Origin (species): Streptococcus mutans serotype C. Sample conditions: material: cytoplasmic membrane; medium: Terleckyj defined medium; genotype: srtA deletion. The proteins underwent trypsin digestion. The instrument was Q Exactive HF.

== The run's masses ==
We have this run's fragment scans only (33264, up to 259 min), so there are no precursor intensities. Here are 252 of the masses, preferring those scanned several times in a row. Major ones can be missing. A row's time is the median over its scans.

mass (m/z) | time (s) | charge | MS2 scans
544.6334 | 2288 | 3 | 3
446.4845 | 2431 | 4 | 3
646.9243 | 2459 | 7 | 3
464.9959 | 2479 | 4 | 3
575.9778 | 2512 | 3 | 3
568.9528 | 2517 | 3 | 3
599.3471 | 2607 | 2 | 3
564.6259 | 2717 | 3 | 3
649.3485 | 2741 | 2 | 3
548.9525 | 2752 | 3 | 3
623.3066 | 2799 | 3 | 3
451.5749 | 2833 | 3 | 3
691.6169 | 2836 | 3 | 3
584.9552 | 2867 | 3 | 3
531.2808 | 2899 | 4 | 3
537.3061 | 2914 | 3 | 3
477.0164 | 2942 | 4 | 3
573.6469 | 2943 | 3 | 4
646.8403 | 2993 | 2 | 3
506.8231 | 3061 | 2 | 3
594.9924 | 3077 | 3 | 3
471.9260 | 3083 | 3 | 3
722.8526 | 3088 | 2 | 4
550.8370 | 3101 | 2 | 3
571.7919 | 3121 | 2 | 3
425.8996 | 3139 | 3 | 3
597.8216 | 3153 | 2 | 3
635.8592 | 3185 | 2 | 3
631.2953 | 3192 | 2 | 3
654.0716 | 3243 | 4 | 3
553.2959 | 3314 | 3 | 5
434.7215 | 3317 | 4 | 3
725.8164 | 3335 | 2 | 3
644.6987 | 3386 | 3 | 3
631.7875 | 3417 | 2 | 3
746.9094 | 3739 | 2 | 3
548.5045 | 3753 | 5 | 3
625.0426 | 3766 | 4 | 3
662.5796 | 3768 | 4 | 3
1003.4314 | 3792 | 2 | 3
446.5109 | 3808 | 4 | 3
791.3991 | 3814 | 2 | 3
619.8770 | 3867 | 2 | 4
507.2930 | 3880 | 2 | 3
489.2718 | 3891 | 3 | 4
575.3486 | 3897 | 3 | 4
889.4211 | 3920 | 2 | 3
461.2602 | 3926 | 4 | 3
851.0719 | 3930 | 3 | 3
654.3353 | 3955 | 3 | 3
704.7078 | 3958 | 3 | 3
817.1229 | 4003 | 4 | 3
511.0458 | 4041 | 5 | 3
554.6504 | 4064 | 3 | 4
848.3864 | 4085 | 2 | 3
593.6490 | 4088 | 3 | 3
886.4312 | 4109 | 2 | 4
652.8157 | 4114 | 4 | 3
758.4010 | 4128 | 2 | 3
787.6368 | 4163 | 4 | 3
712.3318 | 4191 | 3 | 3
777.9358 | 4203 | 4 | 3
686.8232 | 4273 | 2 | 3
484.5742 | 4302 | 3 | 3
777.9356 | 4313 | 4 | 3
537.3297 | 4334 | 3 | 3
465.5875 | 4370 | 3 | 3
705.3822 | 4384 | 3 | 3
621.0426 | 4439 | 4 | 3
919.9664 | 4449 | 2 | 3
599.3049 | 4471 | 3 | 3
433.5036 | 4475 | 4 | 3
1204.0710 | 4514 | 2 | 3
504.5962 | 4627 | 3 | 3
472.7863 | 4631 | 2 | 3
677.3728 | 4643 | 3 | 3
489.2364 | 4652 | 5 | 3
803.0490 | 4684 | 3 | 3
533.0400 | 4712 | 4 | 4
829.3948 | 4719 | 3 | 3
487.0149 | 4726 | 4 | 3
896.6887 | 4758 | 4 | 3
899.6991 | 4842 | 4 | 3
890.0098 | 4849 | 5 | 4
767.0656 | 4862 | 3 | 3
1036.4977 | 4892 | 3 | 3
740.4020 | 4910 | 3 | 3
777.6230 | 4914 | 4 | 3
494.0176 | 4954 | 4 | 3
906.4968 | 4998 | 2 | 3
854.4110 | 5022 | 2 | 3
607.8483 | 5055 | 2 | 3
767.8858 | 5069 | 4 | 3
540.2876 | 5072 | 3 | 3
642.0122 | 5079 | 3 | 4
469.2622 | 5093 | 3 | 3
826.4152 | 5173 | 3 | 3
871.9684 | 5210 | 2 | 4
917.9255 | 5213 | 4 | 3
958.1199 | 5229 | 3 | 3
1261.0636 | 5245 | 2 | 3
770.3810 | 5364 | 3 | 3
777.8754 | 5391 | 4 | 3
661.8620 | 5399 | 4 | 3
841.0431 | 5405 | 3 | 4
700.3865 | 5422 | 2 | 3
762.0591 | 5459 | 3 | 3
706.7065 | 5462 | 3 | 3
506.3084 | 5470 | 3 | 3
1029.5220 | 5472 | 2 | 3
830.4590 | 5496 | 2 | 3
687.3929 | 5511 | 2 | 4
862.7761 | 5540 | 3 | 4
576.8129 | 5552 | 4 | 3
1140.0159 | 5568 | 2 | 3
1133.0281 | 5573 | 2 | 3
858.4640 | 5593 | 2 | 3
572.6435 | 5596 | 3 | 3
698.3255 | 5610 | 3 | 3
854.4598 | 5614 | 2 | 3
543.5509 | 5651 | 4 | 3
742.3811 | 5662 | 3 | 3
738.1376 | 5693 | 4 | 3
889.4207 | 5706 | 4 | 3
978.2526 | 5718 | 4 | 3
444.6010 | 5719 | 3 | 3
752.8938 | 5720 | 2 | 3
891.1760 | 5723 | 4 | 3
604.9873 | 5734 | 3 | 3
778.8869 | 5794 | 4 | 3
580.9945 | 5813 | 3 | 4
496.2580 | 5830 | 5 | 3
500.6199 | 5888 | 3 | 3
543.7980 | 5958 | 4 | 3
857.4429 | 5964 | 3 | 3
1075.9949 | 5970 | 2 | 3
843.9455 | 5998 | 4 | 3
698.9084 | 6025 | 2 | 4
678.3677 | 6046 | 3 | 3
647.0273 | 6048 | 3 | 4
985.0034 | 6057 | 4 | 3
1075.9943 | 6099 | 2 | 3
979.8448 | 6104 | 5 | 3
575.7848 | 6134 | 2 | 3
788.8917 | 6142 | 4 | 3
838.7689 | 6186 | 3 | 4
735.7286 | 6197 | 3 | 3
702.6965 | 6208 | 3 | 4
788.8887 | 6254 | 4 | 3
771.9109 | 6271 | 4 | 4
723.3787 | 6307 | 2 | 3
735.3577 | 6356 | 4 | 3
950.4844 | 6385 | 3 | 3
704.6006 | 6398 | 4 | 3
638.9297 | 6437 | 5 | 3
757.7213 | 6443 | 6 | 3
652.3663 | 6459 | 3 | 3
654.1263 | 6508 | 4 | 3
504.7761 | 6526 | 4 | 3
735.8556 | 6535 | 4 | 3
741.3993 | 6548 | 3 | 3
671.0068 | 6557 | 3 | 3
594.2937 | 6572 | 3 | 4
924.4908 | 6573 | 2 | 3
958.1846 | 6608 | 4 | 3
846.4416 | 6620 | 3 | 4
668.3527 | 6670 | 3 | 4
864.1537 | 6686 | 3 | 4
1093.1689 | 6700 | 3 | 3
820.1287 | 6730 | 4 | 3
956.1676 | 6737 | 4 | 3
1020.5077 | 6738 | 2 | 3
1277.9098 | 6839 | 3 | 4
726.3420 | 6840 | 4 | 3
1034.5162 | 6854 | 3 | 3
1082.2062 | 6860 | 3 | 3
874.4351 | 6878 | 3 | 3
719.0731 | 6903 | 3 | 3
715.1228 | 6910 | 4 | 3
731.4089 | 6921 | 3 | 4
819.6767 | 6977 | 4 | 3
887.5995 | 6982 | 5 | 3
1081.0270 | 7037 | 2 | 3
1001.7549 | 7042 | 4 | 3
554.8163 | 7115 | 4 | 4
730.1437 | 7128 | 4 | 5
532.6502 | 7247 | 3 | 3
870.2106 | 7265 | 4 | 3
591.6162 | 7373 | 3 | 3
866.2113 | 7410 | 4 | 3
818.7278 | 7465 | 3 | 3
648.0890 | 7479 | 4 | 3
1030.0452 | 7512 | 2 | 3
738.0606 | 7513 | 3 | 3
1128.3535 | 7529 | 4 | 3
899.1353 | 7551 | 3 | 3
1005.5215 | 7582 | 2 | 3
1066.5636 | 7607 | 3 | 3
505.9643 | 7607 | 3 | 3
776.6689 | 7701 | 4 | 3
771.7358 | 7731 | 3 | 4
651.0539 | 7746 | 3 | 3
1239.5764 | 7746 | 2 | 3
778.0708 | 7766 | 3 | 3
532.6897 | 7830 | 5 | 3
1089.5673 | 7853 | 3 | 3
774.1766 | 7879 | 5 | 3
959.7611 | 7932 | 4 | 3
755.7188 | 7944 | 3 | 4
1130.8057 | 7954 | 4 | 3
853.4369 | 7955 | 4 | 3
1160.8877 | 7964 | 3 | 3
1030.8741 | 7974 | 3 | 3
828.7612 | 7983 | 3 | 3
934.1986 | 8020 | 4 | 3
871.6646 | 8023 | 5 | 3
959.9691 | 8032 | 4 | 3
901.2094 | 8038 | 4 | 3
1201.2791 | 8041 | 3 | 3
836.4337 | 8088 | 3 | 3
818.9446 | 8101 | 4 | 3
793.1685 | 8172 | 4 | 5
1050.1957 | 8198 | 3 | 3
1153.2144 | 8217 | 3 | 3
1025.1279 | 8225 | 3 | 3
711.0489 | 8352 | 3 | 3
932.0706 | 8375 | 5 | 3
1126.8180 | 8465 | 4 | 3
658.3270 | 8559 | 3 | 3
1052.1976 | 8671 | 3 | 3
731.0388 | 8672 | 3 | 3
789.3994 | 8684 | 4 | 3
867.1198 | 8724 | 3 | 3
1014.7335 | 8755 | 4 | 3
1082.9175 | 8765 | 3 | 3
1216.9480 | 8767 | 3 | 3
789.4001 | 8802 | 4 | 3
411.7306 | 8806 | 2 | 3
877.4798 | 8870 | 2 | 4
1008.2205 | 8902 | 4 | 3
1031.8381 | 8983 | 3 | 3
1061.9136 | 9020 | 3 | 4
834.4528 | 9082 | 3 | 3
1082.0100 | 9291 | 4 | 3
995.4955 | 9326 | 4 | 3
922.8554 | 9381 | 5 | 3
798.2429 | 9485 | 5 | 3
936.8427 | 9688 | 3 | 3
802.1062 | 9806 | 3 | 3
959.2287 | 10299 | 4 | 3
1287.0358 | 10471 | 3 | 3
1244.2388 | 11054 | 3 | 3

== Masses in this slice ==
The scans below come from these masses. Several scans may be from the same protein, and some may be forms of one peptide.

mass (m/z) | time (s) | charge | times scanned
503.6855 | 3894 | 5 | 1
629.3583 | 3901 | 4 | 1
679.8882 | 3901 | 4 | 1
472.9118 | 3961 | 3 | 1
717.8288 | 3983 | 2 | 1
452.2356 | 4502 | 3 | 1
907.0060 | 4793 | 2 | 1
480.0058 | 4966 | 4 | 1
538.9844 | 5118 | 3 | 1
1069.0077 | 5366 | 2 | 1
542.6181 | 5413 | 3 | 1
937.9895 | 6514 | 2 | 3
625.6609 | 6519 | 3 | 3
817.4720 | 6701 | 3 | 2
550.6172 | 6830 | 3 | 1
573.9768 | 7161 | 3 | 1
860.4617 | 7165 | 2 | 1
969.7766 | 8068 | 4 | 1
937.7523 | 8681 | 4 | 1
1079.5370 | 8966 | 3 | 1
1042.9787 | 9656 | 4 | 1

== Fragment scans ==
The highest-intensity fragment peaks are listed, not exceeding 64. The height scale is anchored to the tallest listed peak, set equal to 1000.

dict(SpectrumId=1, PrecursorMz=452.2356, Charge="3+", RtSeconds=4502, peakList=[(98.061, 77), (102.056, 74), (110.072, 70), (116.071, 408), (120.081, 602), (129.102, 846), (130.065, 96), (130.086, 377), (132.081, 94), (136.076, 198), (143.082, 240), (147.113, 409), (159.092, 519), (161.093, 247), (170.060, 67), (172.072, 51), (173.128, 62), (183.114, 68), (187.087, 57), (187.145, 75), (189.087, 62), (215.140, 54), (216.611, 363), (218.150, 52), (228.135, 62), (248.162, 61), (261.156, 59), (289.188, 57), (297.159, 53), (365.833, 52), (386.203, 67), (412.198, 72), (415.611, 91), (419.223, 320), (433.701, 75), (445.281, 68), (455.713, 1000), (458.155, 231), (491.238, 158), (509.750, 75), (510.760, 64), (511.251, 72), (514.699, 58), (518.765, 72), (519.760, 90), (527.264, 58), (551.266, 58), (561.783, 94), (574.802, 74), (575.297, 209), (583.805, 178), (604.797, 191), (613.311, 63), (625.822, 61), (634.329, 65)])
Assigned peaks:
  129.10 y1-H2O
  147.11 y1
  130.09 y1-NH3
  161.09 a2
  575.30 y11-NH3++
  583.81 y11++
  574.80 y11-H2O++
  445.28 y4
  634.33 y12++
  189.09 b2
  625.82 y12-NH3++
  261.16 y2
  527.26 y10++
Peptide call: STITIGLADALNK with a calcium ion in place of two protons (+37.947 Da) (unlocalised) (very likely)

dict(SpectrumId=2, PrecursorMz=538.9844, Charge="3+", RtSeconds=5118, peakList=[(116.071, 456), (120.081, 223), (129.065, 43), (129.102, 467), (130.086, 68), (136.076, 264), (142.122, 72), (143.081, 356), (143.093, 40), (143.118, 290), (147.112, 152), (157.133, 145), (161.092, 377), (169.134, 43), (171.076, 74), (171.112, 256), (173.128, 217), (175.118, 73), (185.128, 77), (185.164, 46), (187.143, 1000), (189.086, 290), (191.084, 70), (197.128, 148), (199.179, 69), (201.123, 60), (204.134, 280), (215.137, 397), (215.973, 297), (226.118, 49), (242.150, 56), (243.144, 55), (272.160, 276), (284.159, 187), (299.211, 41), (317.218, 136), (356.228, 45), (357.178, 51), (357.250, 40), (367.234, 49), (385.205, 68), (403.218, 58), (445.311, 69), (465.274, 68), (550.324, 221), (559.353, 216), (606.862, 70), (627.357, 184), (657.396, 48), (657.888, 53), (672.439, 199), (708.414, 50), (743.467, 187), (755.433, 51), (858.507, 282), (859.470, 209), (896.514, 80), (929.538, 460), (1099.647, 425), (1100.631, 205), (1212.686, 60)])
Compared with scan 1, the neutral mass is about 260.25 Da heavier. Recurring here: that scan's b2 and y1. Shifted by that mass, divided by the ion's charge: that scan's y10++ to 657.40 (y13++ here).
Assigned peaks:
  129.10 y1-H2O
  929.54 y9
  1099.65 y11
  161.09 a2
  189.09 b2
  858.51 y8
  204.13 y2
  272.16 int(TIG)
  550.32 y11++
  559.35 y5
  672.44 y6
  284.16 b3-H2O
  743.47 y7
  147.11 y1
  317.22 y3
  171.08 b2-H2O
  606.86 y12++
  445.31 y4
  465.27 y9++
  130.09 y1-NH3
  385.21 b4-H2O
  403.22 b4
  242.15 int(GLA)
  357.18 int(GLAD)
  657.40 y13++
  356.23 int(LNK)
Peptide call: STITIGLADALNKIGK (near certain)

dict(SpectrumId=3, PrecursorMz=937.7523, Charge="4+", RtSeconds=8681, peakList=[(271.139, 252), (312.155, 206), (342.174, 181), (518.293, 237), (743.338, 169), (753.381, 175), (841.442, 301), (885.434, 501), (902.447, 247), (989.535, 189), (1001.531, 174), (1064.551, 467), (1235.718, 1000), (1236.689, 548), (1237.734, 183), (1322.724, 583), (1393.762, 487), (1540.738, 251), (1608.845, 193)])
Assigned peaks:
  1235.72 y12
  1322.72 y13
  885.43 b8-NH3
  1393.76 y14
  841.44 y8
  271.14 int(GVN)
  902.45 b8
  518.29 y5
  1608.85 y16
  989.54 y20++
  342.17 int(VNQ)
  1001.53 b9
Peptide call: LAENLDFVVETVVNQVGVNVNTASPALLSHVSGLNK (very likely)

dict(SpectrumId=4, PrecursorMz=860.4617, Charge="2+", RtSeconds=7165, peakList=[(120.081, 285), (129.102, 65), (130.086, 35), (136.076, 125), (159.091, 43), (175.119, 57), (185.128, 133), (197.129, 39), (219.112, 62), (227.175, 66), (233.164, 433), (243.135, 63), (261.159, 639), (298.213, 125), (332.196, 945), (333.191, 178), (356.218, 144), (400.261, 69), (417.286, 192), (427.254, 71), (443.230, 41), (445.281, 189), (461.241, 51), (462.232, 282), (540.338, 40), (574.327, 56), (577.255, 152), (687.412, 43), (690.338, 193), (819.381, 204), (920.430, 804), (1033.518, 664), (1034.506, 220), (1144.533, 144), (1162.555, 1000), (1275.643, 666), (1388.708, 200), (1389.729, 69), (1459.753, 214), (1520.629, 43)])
Assigned peaks:
  1162.56 y10
  332.20 b3
  920.43 y8
  1275.64 y11
  1033.52 y9
  261.16 b2
  233.16 a2
  120.08 imm. F
  462.23 y4
  1459.75 y13
  819.38 y7
  1388.71 y12
  690.34 y6
  417.29 a4
  445.28 b4
  333.19 y3
  577.26 y5
  1144.53 y10-H2O
  356.22 int(LLE)
  185.13 int(AL)
  298.21 int(ALL)
  427.25 int(ALLE)
  227.18 int(LL)
  243.14 int(LE)
  219.11 int(FA)
  175.12 y1
  687.41 b6
Peptide call: LFALLEITELDESAR (near certain)

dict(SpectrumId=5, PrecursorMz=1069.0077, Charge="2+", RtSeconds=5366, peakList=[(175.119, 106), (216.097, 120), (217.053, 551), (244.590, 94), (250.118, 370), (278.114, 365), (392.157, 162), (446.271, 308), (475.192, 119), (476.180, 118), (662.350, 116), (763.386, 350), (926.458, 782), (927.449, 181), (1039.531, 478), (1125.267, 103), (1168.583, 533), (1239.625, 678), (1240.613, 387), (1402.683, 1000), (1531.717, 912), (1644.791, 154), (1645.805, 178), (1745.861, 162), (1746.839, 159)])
Assigned peaks:
  1402.68 y12
  1531.72 y13
  926.46 y8
  1239.63 y11
  1168.58 y10
  1039.53 y9
  250.12 a2
  278.11 b2
  763.39 y7
  446.27 y4
  1645.81 y14 13C
  392.16 b3
  1745.86 y15
  1644.79 y14
  216.10 int(NT)
  475.19 b4-H2O
  476.18 b4-NH3
  662.35 y6
  175.12 y1
Peptide call: NYNTLEYAEIYTSEGTLR (near certain)

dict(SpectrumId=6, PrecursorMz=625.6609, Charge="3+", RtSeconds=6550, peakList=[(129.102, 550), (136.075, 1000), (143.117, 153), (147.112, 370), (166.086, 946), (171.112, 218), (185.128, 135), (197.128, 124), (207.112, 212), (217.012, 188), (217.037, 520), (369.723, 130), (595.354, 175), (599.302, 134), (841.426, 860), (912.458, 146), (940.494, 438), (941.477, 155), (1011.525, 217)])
Assigned peaks:
  166.09 y1
  841.43 b8
  940.49 b9
  171.11 int(VA)
  1011.53 b10
  595.35 b6
  143.12 int(VA-CO)
  185.13 int(AL)
  599.30 b12++
Peptide call: KPAALNMDVAADGTALGLF (very likely)

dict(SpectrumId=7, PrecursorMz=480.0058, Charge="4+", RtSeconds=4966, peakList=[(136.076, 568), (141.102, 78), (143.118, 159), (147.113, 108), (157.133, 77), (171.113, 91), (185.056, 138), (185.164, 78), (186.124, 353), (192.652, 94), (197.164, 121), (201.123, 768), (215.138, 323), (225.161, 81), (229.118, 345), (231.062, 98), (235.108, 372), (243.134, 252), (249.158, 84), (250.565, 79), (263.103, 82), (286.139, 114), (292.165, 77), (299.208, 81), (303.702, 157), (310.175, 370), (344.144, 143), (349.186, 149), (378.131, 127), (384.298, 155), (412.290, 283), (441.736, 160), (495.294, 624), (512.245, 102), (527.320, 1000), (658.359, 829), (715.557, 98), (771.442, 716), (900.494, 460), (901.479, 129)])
Assigned peaks:
  527.32 b5
  658.36 y5
  201.12 int(ID-CO)
  771.44 y6
  495.29 y4
  136.08 imm. Y
  900.49 y7
  235.11 int(DF-CO)
  310.18 y2
  186.12 int(GK)
  229.12 int(ID)
  215.14 int(LE-CO)
  412.29 b4
  243.13 int(LE)
  441.74 y7-H2O++
  143.12 int(LG-CO)
  384.30 a4
  349.19 int(YGK)
  344.14 int(DDL)
  378.13 int(DFD)
  286.14 int(GID)
  147.11 y1
  231.06 int(DD)
  171.11 int(LG)
  263.10 int(DF)
  225.16 b2-NH3
  299.21 b3
  141.10 b3-H2O++
  292.17 y2-H2O
Peptide call: KLGIDFDDLELYGKYK (near certain)

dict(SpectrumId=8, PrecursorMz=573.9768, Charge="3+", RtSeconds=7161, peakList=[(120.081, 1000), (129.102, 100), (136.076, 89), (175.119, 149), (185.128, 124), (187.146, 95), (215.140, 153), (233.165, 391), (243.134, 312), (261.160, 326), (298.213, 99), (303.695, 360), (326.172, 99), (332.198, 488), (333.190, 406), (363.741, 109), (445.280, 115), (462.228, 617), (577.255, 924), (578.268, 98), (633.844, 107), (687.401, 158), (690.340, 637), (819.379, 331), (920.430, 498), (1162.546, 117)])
Same neutral mass as scan 4, at another charge and at about the same time. Shared peaks include that scan's y1, y3, y4, y5, y6, y7, y8 and y10.
Assigned peaks:
  120.08 imm. F
  577.26 y5
  690.34 y6
  462.23 y4
  920.43 y8
  332.20 b3
  333.19 y3
  233.17 a2
  819.38 y7
  261.16 b2
  243.13 int(LE)
  687.40 b6
  215.14 int(IT)
  175.12 y1
  185.13 int(AL)
  1162.55 y10
  445.28 b4
  298.21 int(ALL)
  187.15 int(IT-CO)
Peptide call: LFALLEITELDESAR (near certain)

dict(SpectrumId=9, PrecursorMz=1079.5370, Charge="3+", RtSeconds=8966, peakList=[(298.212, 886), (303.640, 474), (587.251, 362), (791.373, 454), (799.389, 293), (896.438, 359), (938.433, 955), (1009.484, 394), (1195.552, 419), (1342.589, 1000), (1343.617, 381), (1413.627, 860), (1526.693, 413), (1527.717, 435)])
Assigned peaks:
  1342.59 y12
  938.43 y8
  298.21 b3
  1413.63 y13
  791.37 y7
  1195.55 y11
  1009.48 y9
  799.39 b8
Peptide call: ALLMGSEPVLANSENAILAFDAAFNAEQAMK (very likely)

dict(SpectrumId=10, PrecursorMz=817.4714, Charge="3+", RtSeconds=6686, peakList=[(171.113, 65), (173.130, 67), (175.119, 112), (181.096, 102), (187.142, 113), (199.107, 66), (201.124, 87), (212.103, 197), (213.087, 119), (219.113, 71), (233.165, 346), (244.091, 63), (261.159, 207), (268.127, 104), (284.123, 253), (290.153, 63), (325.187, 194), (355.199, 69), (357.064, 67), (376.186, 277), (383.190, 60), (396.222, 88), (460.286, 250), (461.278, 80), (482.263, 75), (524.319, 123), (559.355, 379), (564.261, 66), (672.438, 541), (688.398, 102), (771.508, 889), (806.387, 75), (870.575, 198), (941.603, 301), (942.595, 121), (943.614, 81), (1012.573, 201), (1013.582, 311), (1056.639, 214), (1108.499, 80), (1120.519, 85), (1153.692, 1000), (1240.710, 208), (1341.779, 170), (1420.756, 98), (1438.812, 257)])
Assigned peaks:
  1153.69 y11
  771.51 y7
  672.44 y6
  559.36 y5
  233.17 a2
  941.60 y9
  376.19 b3
  1438.81 y14
  284.12 int(PDA)
  460.29 y4
  1056.64 y10
  261.16 b2
  1012.57 b9
  870.58 y8
  212.10 int(PN)
  325.19 int(PNL)
  1341.78 y13
  213.09 int(PD)
  175.12 y1
  181.10 int(PT-H2O)
  688.40 b6
  396.22 int(APNL)
  482.26 int(PDAVV)
  199.11 int(PT)
  171.11 int(AV)
  383.19 int(PTSP)
Peptide call: FLDIKAPNLPTSPDAVVIVATIR (near certain)

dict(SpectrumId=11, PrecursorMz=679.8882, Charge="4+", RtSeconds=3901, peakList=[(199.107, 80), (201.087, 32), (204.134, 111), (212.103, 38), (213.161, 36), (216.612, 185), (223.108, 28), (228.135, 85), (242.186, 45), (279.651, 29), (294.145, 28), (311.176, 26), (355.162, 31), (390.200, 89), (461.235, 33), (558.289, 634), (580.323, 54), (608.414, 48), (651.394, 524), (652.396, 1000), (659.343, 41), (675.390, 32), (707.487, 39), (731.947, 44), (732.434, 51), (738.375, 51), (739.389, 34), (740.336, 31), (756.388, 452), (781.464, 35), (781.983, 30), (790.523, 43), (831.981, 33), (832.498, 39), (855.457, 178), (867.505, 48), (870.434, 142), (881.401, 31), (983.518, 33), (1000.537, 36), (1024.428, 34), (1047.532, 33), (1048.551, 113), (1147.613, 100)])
Assigned peaks:
  558.29 y6
  756.39 y8
  855.46 b8
  870.43 y9
  204.13 y2
  390.20 y4
  228.14 int(IN)
  199.11 int(PT)
  738.38 y8-H2O
  867.51 b17++
  608.41 int(PGKLVL)
  242.19 b2
  731.95 b14++
  659.34 y7
  212.10 int(NP)
  213.16 int(LV)
  781.46 b15++
  461.24 y5
  983.52 y10
  831.98 b16++
  675.39 b13++
  355.16 int(PAGE)
  279.65 y6++
Peptide call: IKAVEENAPGKLVLVTAINPTPAGEGK (near certain)

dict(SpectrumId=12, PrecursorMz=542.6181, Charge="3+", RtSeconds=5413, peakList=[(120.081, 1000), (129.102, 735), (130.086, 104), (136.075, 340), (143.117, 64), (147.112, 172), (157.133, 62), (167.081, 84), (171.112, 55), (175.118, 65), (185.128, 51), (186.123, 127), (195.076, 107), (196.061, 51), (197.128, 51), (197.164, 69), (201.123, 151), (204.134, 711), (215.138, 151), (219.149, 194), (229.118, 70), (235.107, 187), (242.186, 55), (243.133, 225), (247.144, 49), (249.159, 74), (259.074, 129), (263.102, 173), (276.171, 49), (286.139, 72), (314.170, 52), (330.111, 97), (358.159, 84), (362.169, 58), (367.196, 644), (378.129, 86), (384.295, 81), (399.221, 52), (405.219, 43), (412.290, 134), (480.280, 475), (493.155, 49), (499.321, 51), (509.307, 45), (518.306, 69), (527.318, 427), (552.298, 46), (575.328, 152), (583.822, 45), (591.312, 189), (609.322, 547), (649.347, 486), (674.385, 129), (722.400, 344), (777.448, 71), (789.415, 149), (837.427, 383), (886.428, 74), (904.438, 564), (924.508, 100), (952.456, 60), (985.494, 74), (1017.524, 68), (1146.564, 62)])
Compared with scan 7, this peptide measures about 291.16 Da lighter. Shared peaks include scan 7's b4, b5 and y1. Shifted by that mass: scan 7's y4 to 204.13 (y2 here), y5 to 367.20 (y3 here), y6 to 480.28 (y4 here), y7 to 609.32 (y5 here).
Assigned peaks:
  120.08 imm. F
  129.10 y1-H2O
  204.13 y2
  367.20 y3
  904.44 b8
  609.32 y5
  480.28 y4
  527.32 b5
  837.43 y7
  722.40 y6
  136.08 imm. Y
  243.13 int(LE)
  591.31 y5-H2O
  235.11 int(DF-CO)
  263.10 int(DF)
  147.11 y1
  201.12 int(ID-CO)
  215.14 int(LE-CO)
  789.42 b7
  412.29 b4
  674.39 b6
  186.12 y2-H2O
  130.09 y1-NH3
  378.13 int(DFD)
  358.16 int(DLE)
  384.30 a4
  886.43 b8-H2O
  286.14 int(GID)
  229.12 int(ID)
  1017.52 b9
  143.12 int(LG-CO)
  1146.56 b10
  952.46 y8
  242.19 b2
  171.11 int(LG)
  399.22 int(LGID)
  499.32 a5
  493.16 int(DFDD)
  509.31 b5-H2O
Peptide call: KLGIDFDDLELYGK (near certain)

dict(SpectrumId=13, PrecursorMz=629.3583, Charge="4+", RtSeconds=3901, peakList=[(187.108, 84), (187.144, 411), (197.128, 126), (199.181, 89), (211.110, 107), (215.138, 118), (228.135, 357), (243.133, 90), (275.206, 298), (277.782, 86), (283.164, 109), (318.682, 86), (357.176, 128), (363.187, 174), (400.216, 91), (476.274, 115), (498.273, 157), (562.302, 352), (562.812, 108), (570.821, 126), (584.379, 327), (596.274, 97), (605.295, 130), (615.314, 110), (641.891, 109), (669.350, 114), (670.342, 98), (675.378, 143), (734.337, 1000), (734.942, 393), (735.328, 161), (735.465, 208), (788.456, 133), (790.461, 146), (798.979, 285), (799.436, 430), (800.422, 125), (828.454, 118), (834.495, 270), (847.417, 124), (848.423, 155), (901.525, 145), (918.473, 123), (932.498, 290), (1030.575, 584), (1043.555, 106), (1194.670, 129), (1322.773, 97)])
Assigned peaks:
  734.34 b6
  734.94 y13++
  584.38 y10++
  275.21 y2
  798.98 y14++
  834.50 y15++
  790.46 y14-NH3++
  605.30 b5
  847.42 b7
  641.89 y11++
  670.34 b6-CH4SO
  400.22 int(IAQS)
Peptide call: M(ox)KTDIEIAQSVDLRPITNVVKK (very likely)

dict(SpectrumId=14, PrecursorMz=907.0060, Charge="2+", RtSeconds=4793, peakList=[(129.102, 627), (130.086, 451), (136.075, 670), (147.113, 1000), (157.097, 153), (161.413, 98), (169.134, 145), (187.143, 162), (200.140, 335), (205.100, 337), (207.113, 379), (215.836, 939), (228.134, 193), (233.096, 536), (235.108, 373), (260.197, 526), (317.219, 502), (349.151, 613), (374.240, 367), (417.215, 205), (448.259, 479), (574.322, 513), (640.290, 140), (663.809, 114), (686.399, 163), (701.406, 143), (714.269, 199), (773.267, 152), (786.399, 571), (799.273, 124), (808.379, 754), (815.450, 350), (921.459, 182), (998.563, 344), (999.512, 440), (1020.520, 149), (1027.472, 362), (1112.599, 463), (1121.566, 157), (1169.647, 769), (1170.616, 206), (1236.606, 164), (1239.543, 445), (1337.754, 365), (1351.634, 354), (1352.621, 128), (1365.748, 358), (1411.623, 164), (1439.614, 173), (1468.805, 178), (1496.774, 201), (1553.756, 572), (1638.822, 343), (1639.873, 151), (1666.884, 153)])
Assigned peaks:
  147.11 y1
  1169.65 b11
  129.10 y1-H2O
  233.10 b2
  260.20 y2
  317.22 y3
  448.26 y4
  1112.60 b10
  130.09 y1-NH3
  999.51 b9
  1337.75 a13
  1365.75 b13
  815.45 b7
  998.56 y10
  205.10 a2
  417.22 b4
  1496.77 b14
  1468.81 a14
  686.40 b6
  1666.88 b16
  701.41 y7
Peptide call: TMIAIREPSLGPVMGIK (near certain)

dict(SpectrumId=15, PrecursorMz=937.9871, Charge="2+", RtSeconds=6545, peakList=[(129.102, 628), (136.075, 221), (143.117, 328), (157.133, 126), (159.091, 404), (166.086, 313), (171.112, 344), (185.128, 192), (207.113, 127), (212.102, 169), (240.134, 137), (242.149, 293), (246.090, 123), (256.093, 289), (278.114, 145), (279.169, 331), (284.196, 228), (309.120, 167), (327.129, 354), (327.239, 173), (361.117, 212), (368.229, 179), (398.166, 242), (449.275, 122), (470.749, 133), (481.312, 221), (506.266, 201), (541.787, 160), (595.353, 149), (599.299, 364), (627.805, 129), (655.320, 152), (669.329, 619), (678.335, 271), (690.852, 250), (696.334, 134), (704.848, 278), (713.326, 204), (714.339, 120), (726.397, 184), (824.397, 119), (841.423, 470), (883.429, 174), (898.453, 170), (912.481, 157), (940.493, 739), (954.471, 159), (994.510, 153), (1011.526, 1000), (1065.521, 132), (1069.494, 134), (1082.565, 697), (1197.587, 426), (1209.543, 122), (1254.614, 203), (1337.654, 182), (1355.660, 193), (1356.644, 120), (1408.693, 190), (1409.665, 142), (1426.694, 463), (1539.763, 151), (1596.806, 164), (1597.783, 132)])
Same neutral mass as scan 6, in a different charge state and at about the same time. The peaks in common include that scan's b6, b8, b9, b10, b12++ and y1.
Assigned peaks:
  1011.53 b10
  940.49 b9
  1082.57 b11
  669.33 b14-H2O++
  841.42 b8
  1426.69 b15
  1197.59 b12
  599.30 b12++
  171.11 int(VA)
  279.17 y2
  143.12 int(VA-CO)
  166.09 y1
  242.15 int(VAA)
  704.85 b15-H2O++
  678.34 b14++
  284.20 int(LGL)
  481.31 b5
  361.12 int(NMD)
  1254.61 b13
  506.27 b10++
  1355.66 b14
  185.13 int(AL)
  1408.69 b15-H2O
  726.40 b7
  1337.65 b14-H2O
  368.23 b4
  1596.81 b17
  541.79 b11++
  994.51 b10-NH3
  1539.76 b16
  595.35 b6
  1409.67 b15-NH3
  240.13 int(PAA)
  470.75 b9++
  627.81 b13++
  157.13 int(AL-CO)
  246.09 int(NM)
  449.28 y4
  824.40 b8-NH3
Peptide call: KPAALNMDVAADGTALGLF (near certain)

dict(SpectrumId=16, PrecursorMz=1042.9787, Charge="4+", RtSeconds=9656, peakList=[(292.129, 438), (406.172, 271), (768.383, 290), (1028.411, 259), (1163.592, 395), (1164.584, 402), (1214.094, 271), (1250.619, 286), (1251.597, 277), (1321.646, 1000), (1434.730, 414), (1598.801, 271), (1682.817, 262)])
Assigned peaks:
  1321.65 y12
  292.13 b2
  1434.73 y13
  1163.59 y10
  768.38 y6
  1250.62 y11
  1251.60 y22-NH3++
  406.17 b3
  1028.41 b8
Peptide call: YQNIAC(cam)YDMLDDFFNDAFDVLYIASPNALHFEHAK picked at isotope +1 (toss-up)

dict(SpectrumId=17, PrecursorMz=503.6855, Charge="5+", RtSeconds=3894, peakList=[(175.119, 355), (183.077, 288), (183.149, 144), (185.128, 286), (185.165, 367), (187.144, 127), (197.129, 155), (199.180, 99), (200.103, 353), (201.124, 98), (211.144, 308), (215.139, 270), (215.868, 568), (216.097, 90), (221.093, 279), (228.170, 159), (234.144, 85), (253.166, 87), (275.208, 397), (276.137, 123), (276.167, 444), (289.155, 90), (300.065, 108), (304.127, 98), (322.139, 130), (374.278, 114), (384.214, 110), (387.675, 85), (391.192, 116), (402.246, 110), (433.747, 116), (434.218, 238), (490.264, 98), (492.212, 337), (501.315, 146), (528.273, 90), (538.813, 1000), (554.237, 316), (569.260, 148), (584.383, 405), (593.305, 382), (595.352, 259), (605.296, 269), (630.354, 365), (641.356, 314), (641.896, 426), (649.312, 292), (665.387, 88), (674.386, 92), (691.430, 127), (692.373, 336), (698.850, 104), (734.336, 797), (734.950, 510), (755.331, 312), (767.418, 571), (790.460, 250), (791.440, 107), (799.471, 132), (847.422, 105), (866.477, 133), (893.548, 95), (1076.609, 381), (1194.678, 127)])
Same neutral mass as scan 13, in a different charge state and at about the same time. Recurring here: scan 13's b5, b6, b7, y2, y10++, y11++ and y13++.
Assigned peaks:
  734.34 b6
  734.95 y13++
  641.90 y11++
  584.38 y10++
  275.21 y2
  492.21 b4
  605.30 b5
  790.46 y14-NH3++
  691.43 y12++
  276.14 b2
  374.28 y3
  847.42 b7
Peptide call: M(ox)KTDIEIAQSVDLRPITNVVKK (near certain)
Likely interfering peptide: YGTLPLVHEVGGLR, 3+, precursor 504.28. Ions: y1 175.12, b2 221.09, b3 322.14, y4 402.25, y5 501.32, y6 630.35, y7 767.42, y8 866.48

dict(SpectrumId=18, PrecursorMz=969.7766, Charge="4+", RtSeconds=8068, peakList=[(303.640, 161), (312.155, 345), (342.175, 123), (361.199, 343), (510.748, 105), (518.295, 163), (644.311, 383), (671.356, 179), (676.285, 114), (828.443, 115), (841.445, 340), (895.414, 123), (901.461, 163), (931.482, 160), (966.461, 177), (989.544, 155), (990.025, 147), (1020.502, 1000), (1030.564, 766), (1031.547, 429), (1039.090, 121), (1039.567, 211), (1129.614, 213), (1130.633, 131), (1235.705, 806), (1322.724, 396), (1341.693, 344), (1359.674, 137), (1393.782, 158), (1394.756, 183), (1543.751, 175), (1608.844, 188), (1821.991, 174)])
Relative to scan 3, this peptide measures about 128.10 Da heavier. Shared peaks include that scan's y5, y8, y12, y13, y14, y16 and y20++. Moved by the same mass: that scan's b8 to 1030.56 (b9 here), b9 to 1129.61 (b10 here).
Assigned peaks:
  1235.71 y12
  1030.56 b9
  1031.55 y30+++
  1322.72 y13
  1341.69 b12-H2O
  841.45 y8
  1129.61 b10
  1608.84 y16
  671.36 b12-H2O++
  1821.99 y18
  518.30 y5
  931.48 b8
  1393.78 y14
  989.54 y20++
  342.18 int(VNQ)
  1039.09 y21++
Peptide call: KLAENLDFVVETVVNQVGVNVNTASPALLSHVSGLNK (very likely)

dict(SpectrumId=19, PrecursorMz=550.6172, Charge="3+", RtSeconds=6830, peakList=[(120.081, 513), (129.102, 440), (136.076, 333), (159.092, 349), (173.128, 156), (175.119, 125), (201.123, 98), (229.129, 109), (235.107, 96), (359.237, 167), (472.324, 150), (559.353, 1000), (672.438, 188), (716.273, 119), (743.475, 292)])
Assigned peaks:
  559.35 y5
  120.08 imm. F
  743.48 y7
  672.44 y6
  359.24 y3
  173.13 int(LS-CO)
  472.32 y4
  175.12 y1
  229.13 y2-NH3
  201.12 int(LS)
  235.11 int(SF)
Peptide call: EGLSFDEEALSLIAR (very likely)

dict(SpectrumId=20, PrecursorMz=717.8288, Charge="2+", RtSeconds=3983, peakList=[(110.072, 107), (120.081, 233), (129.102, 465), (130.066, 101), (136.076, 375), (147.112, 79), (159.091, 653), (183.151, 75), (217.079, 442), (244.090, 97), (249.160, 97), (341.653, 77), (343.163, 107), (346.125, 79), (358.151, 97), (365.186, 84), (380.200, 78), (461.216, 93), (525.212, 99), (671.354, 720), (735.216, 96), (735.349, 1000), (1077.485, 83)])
Assigned peaks:
  735.35 y6
  671.35 y6-CH4SO
  159.09 imm. W
  129.10 y1-H2O
  525.21 y4
  358.15 b3
  461.22 y4-CH4SO
  365.19 y3
  147.11 y1
Peptide call: NGWDNLPIC(cam)M(ox)AK (very likely)

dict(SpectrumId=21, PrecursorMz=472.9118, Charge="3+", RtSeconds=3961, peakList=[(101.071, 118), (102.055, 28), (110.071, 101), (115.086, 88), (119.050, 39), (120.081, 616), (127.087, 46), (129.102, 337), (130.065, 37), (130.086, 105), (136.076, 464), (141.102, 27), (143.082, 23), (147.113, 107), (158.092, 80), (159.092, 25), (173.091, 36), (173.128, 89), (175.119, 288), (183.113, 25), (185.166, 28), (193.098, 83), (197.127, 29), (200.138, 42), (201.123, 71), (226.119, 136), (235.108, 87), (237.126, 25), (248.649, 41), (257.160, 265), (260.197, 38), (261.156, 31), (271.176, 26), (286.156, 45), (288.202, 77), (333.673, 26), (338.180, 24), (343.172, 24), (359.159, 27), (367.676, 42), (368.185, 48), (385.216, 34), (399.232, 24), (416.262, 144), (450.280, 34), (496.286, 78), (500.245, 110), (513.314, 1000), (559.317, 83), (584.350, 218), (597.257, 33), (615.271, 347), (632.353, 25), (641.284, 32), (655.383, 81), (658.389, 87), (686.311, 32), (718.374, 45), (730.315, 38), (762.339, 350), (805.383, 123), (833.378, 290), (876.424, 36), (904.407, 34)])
Assigned peaks:
  513.31 y4
  120.08 imm. F
  762.34 b6
  615.27 b5
  833.38 b7
  175.12 y1
  257.16 y4++
  584.35 y5
  416.26 y3
  226.12 int(PQ)
  805.38 a7
  101.07 imm. Q
  500.25 b4
  115.09 int(AA-CO)
  655.38 y6
  158.09 y1-NH3
  496.29 y4-NH3
  288.20 y2
  201.12 a2
  248.65 y4-NH3++
  876.42 a8
  385.22 b3
  904.41 b8
  597.26 b5-H2O
  271.18 y2-NH3
  399.23 y3-NH3
  143.08 int(AA)
Peptide call: DLRDDFAAPQLR (near certain)

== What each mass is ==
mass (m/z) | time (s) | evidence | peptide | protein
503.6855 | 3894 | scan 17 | M(ox)KTDIEIAQSVDLRPITNVVKK | fhs
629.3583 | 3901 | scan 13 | M(ox)KTDIEIAQSVDLRPITNVVKK | fhs
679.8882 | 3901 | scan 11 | IKAVEENAPGKLVLVTAINPTPAGEGK | fhs
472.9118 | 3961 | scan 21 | DLRDDFAAPQLR | RNA-binding transcriptional accessory protein (A0AAX1K4J3)
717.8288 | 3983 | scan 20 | NGWDNLPIC(cam)M(ox)AK | fhs
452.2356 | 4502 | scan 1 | STITIGLADALNK + a calcium ion in place of two protons (+37.947 Da) (site open) | fhs
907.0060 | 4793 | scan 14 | TMIAIREPSLGPVMGIK | fhs
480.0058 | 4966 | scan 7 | KLGIDFDDLELYGKYK | a variant or close relative of fhs
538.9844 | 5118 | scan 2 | STITIGLADALNKIGK | fhs
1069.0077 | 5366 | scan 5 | NYNTLEYAEIYTSEGTLR | Gfo/Idh/MocA family oxidoreductase (A0AAX1K433)
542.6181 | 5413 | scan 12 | KLGIDFDDLELYGK | a variant or close relative of fhs
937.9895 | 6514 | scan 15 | KPAALNMDVAADGTALGLF | fhs
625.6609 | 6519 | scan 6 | KPAALNMDVAADGTALGLF | fhs
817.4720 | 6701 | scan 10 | FLDIKAPNLPTSPDAVVIVATIR | fhs
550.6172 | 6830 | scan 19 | EGLSFDEEALSLIAR | dnaX
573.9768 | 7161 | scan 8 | LFALLEITELDESAR | RNA-binding transcriptional accessory protein (A0AAX1K4J3)
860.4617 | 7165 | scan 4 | LFALLEITELDESAR | RNA-binding transcriptional accessory protein (A0AAX1K4J3)
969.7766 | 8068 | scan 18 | KLAENLDFVVETVVNQVGVNVNTASPALLSHVSGLNK | RNA-binding transcriptional accessory protein (A0AAX1K4J3)
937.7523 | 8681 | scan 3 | LAENLDFVVETVVNQVGVNVNTASPALLSHVSGLNK | RNA-binding transcriptional accessory protein (A0AAX1K4J3)
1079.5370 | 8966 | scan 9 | ALLMGSEPVLANSENAILAFDAAFNAEQAMK | dnaX
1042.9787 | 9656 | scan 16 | YQNIAC(cam)YDMLDDFFNDAFDVLYIASPNALHFEHAK picked at isotope +1 (uncertain) | Gfo/Idh/MocA family oxidoreductase (A0AAX1K433), if the peptide is right

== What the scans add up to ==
- Scans 1, 2, 6, 7, 10, 11, 12, 13, 14, 15, 17 and 20: 10 peptides of Formate--tetrahydrofolate ligase (fhs, Q59925) or of its close relatives.
- Scans 3, 4, 8, 18 and 21: 4 peptides of RNA-binding transcriptional accessory protein (IGS65_004305, A0AAX1K4J3). These scans cover residues 460-496, 561-575 and 610-621 of its 708 residues.
- Scans 9 and 19: 2 peptides of DNA-directed DNA polymerase (dnaX, A0AAX1K2P3). These scans cover residues 193-207 and 451-481 of its 558 residues.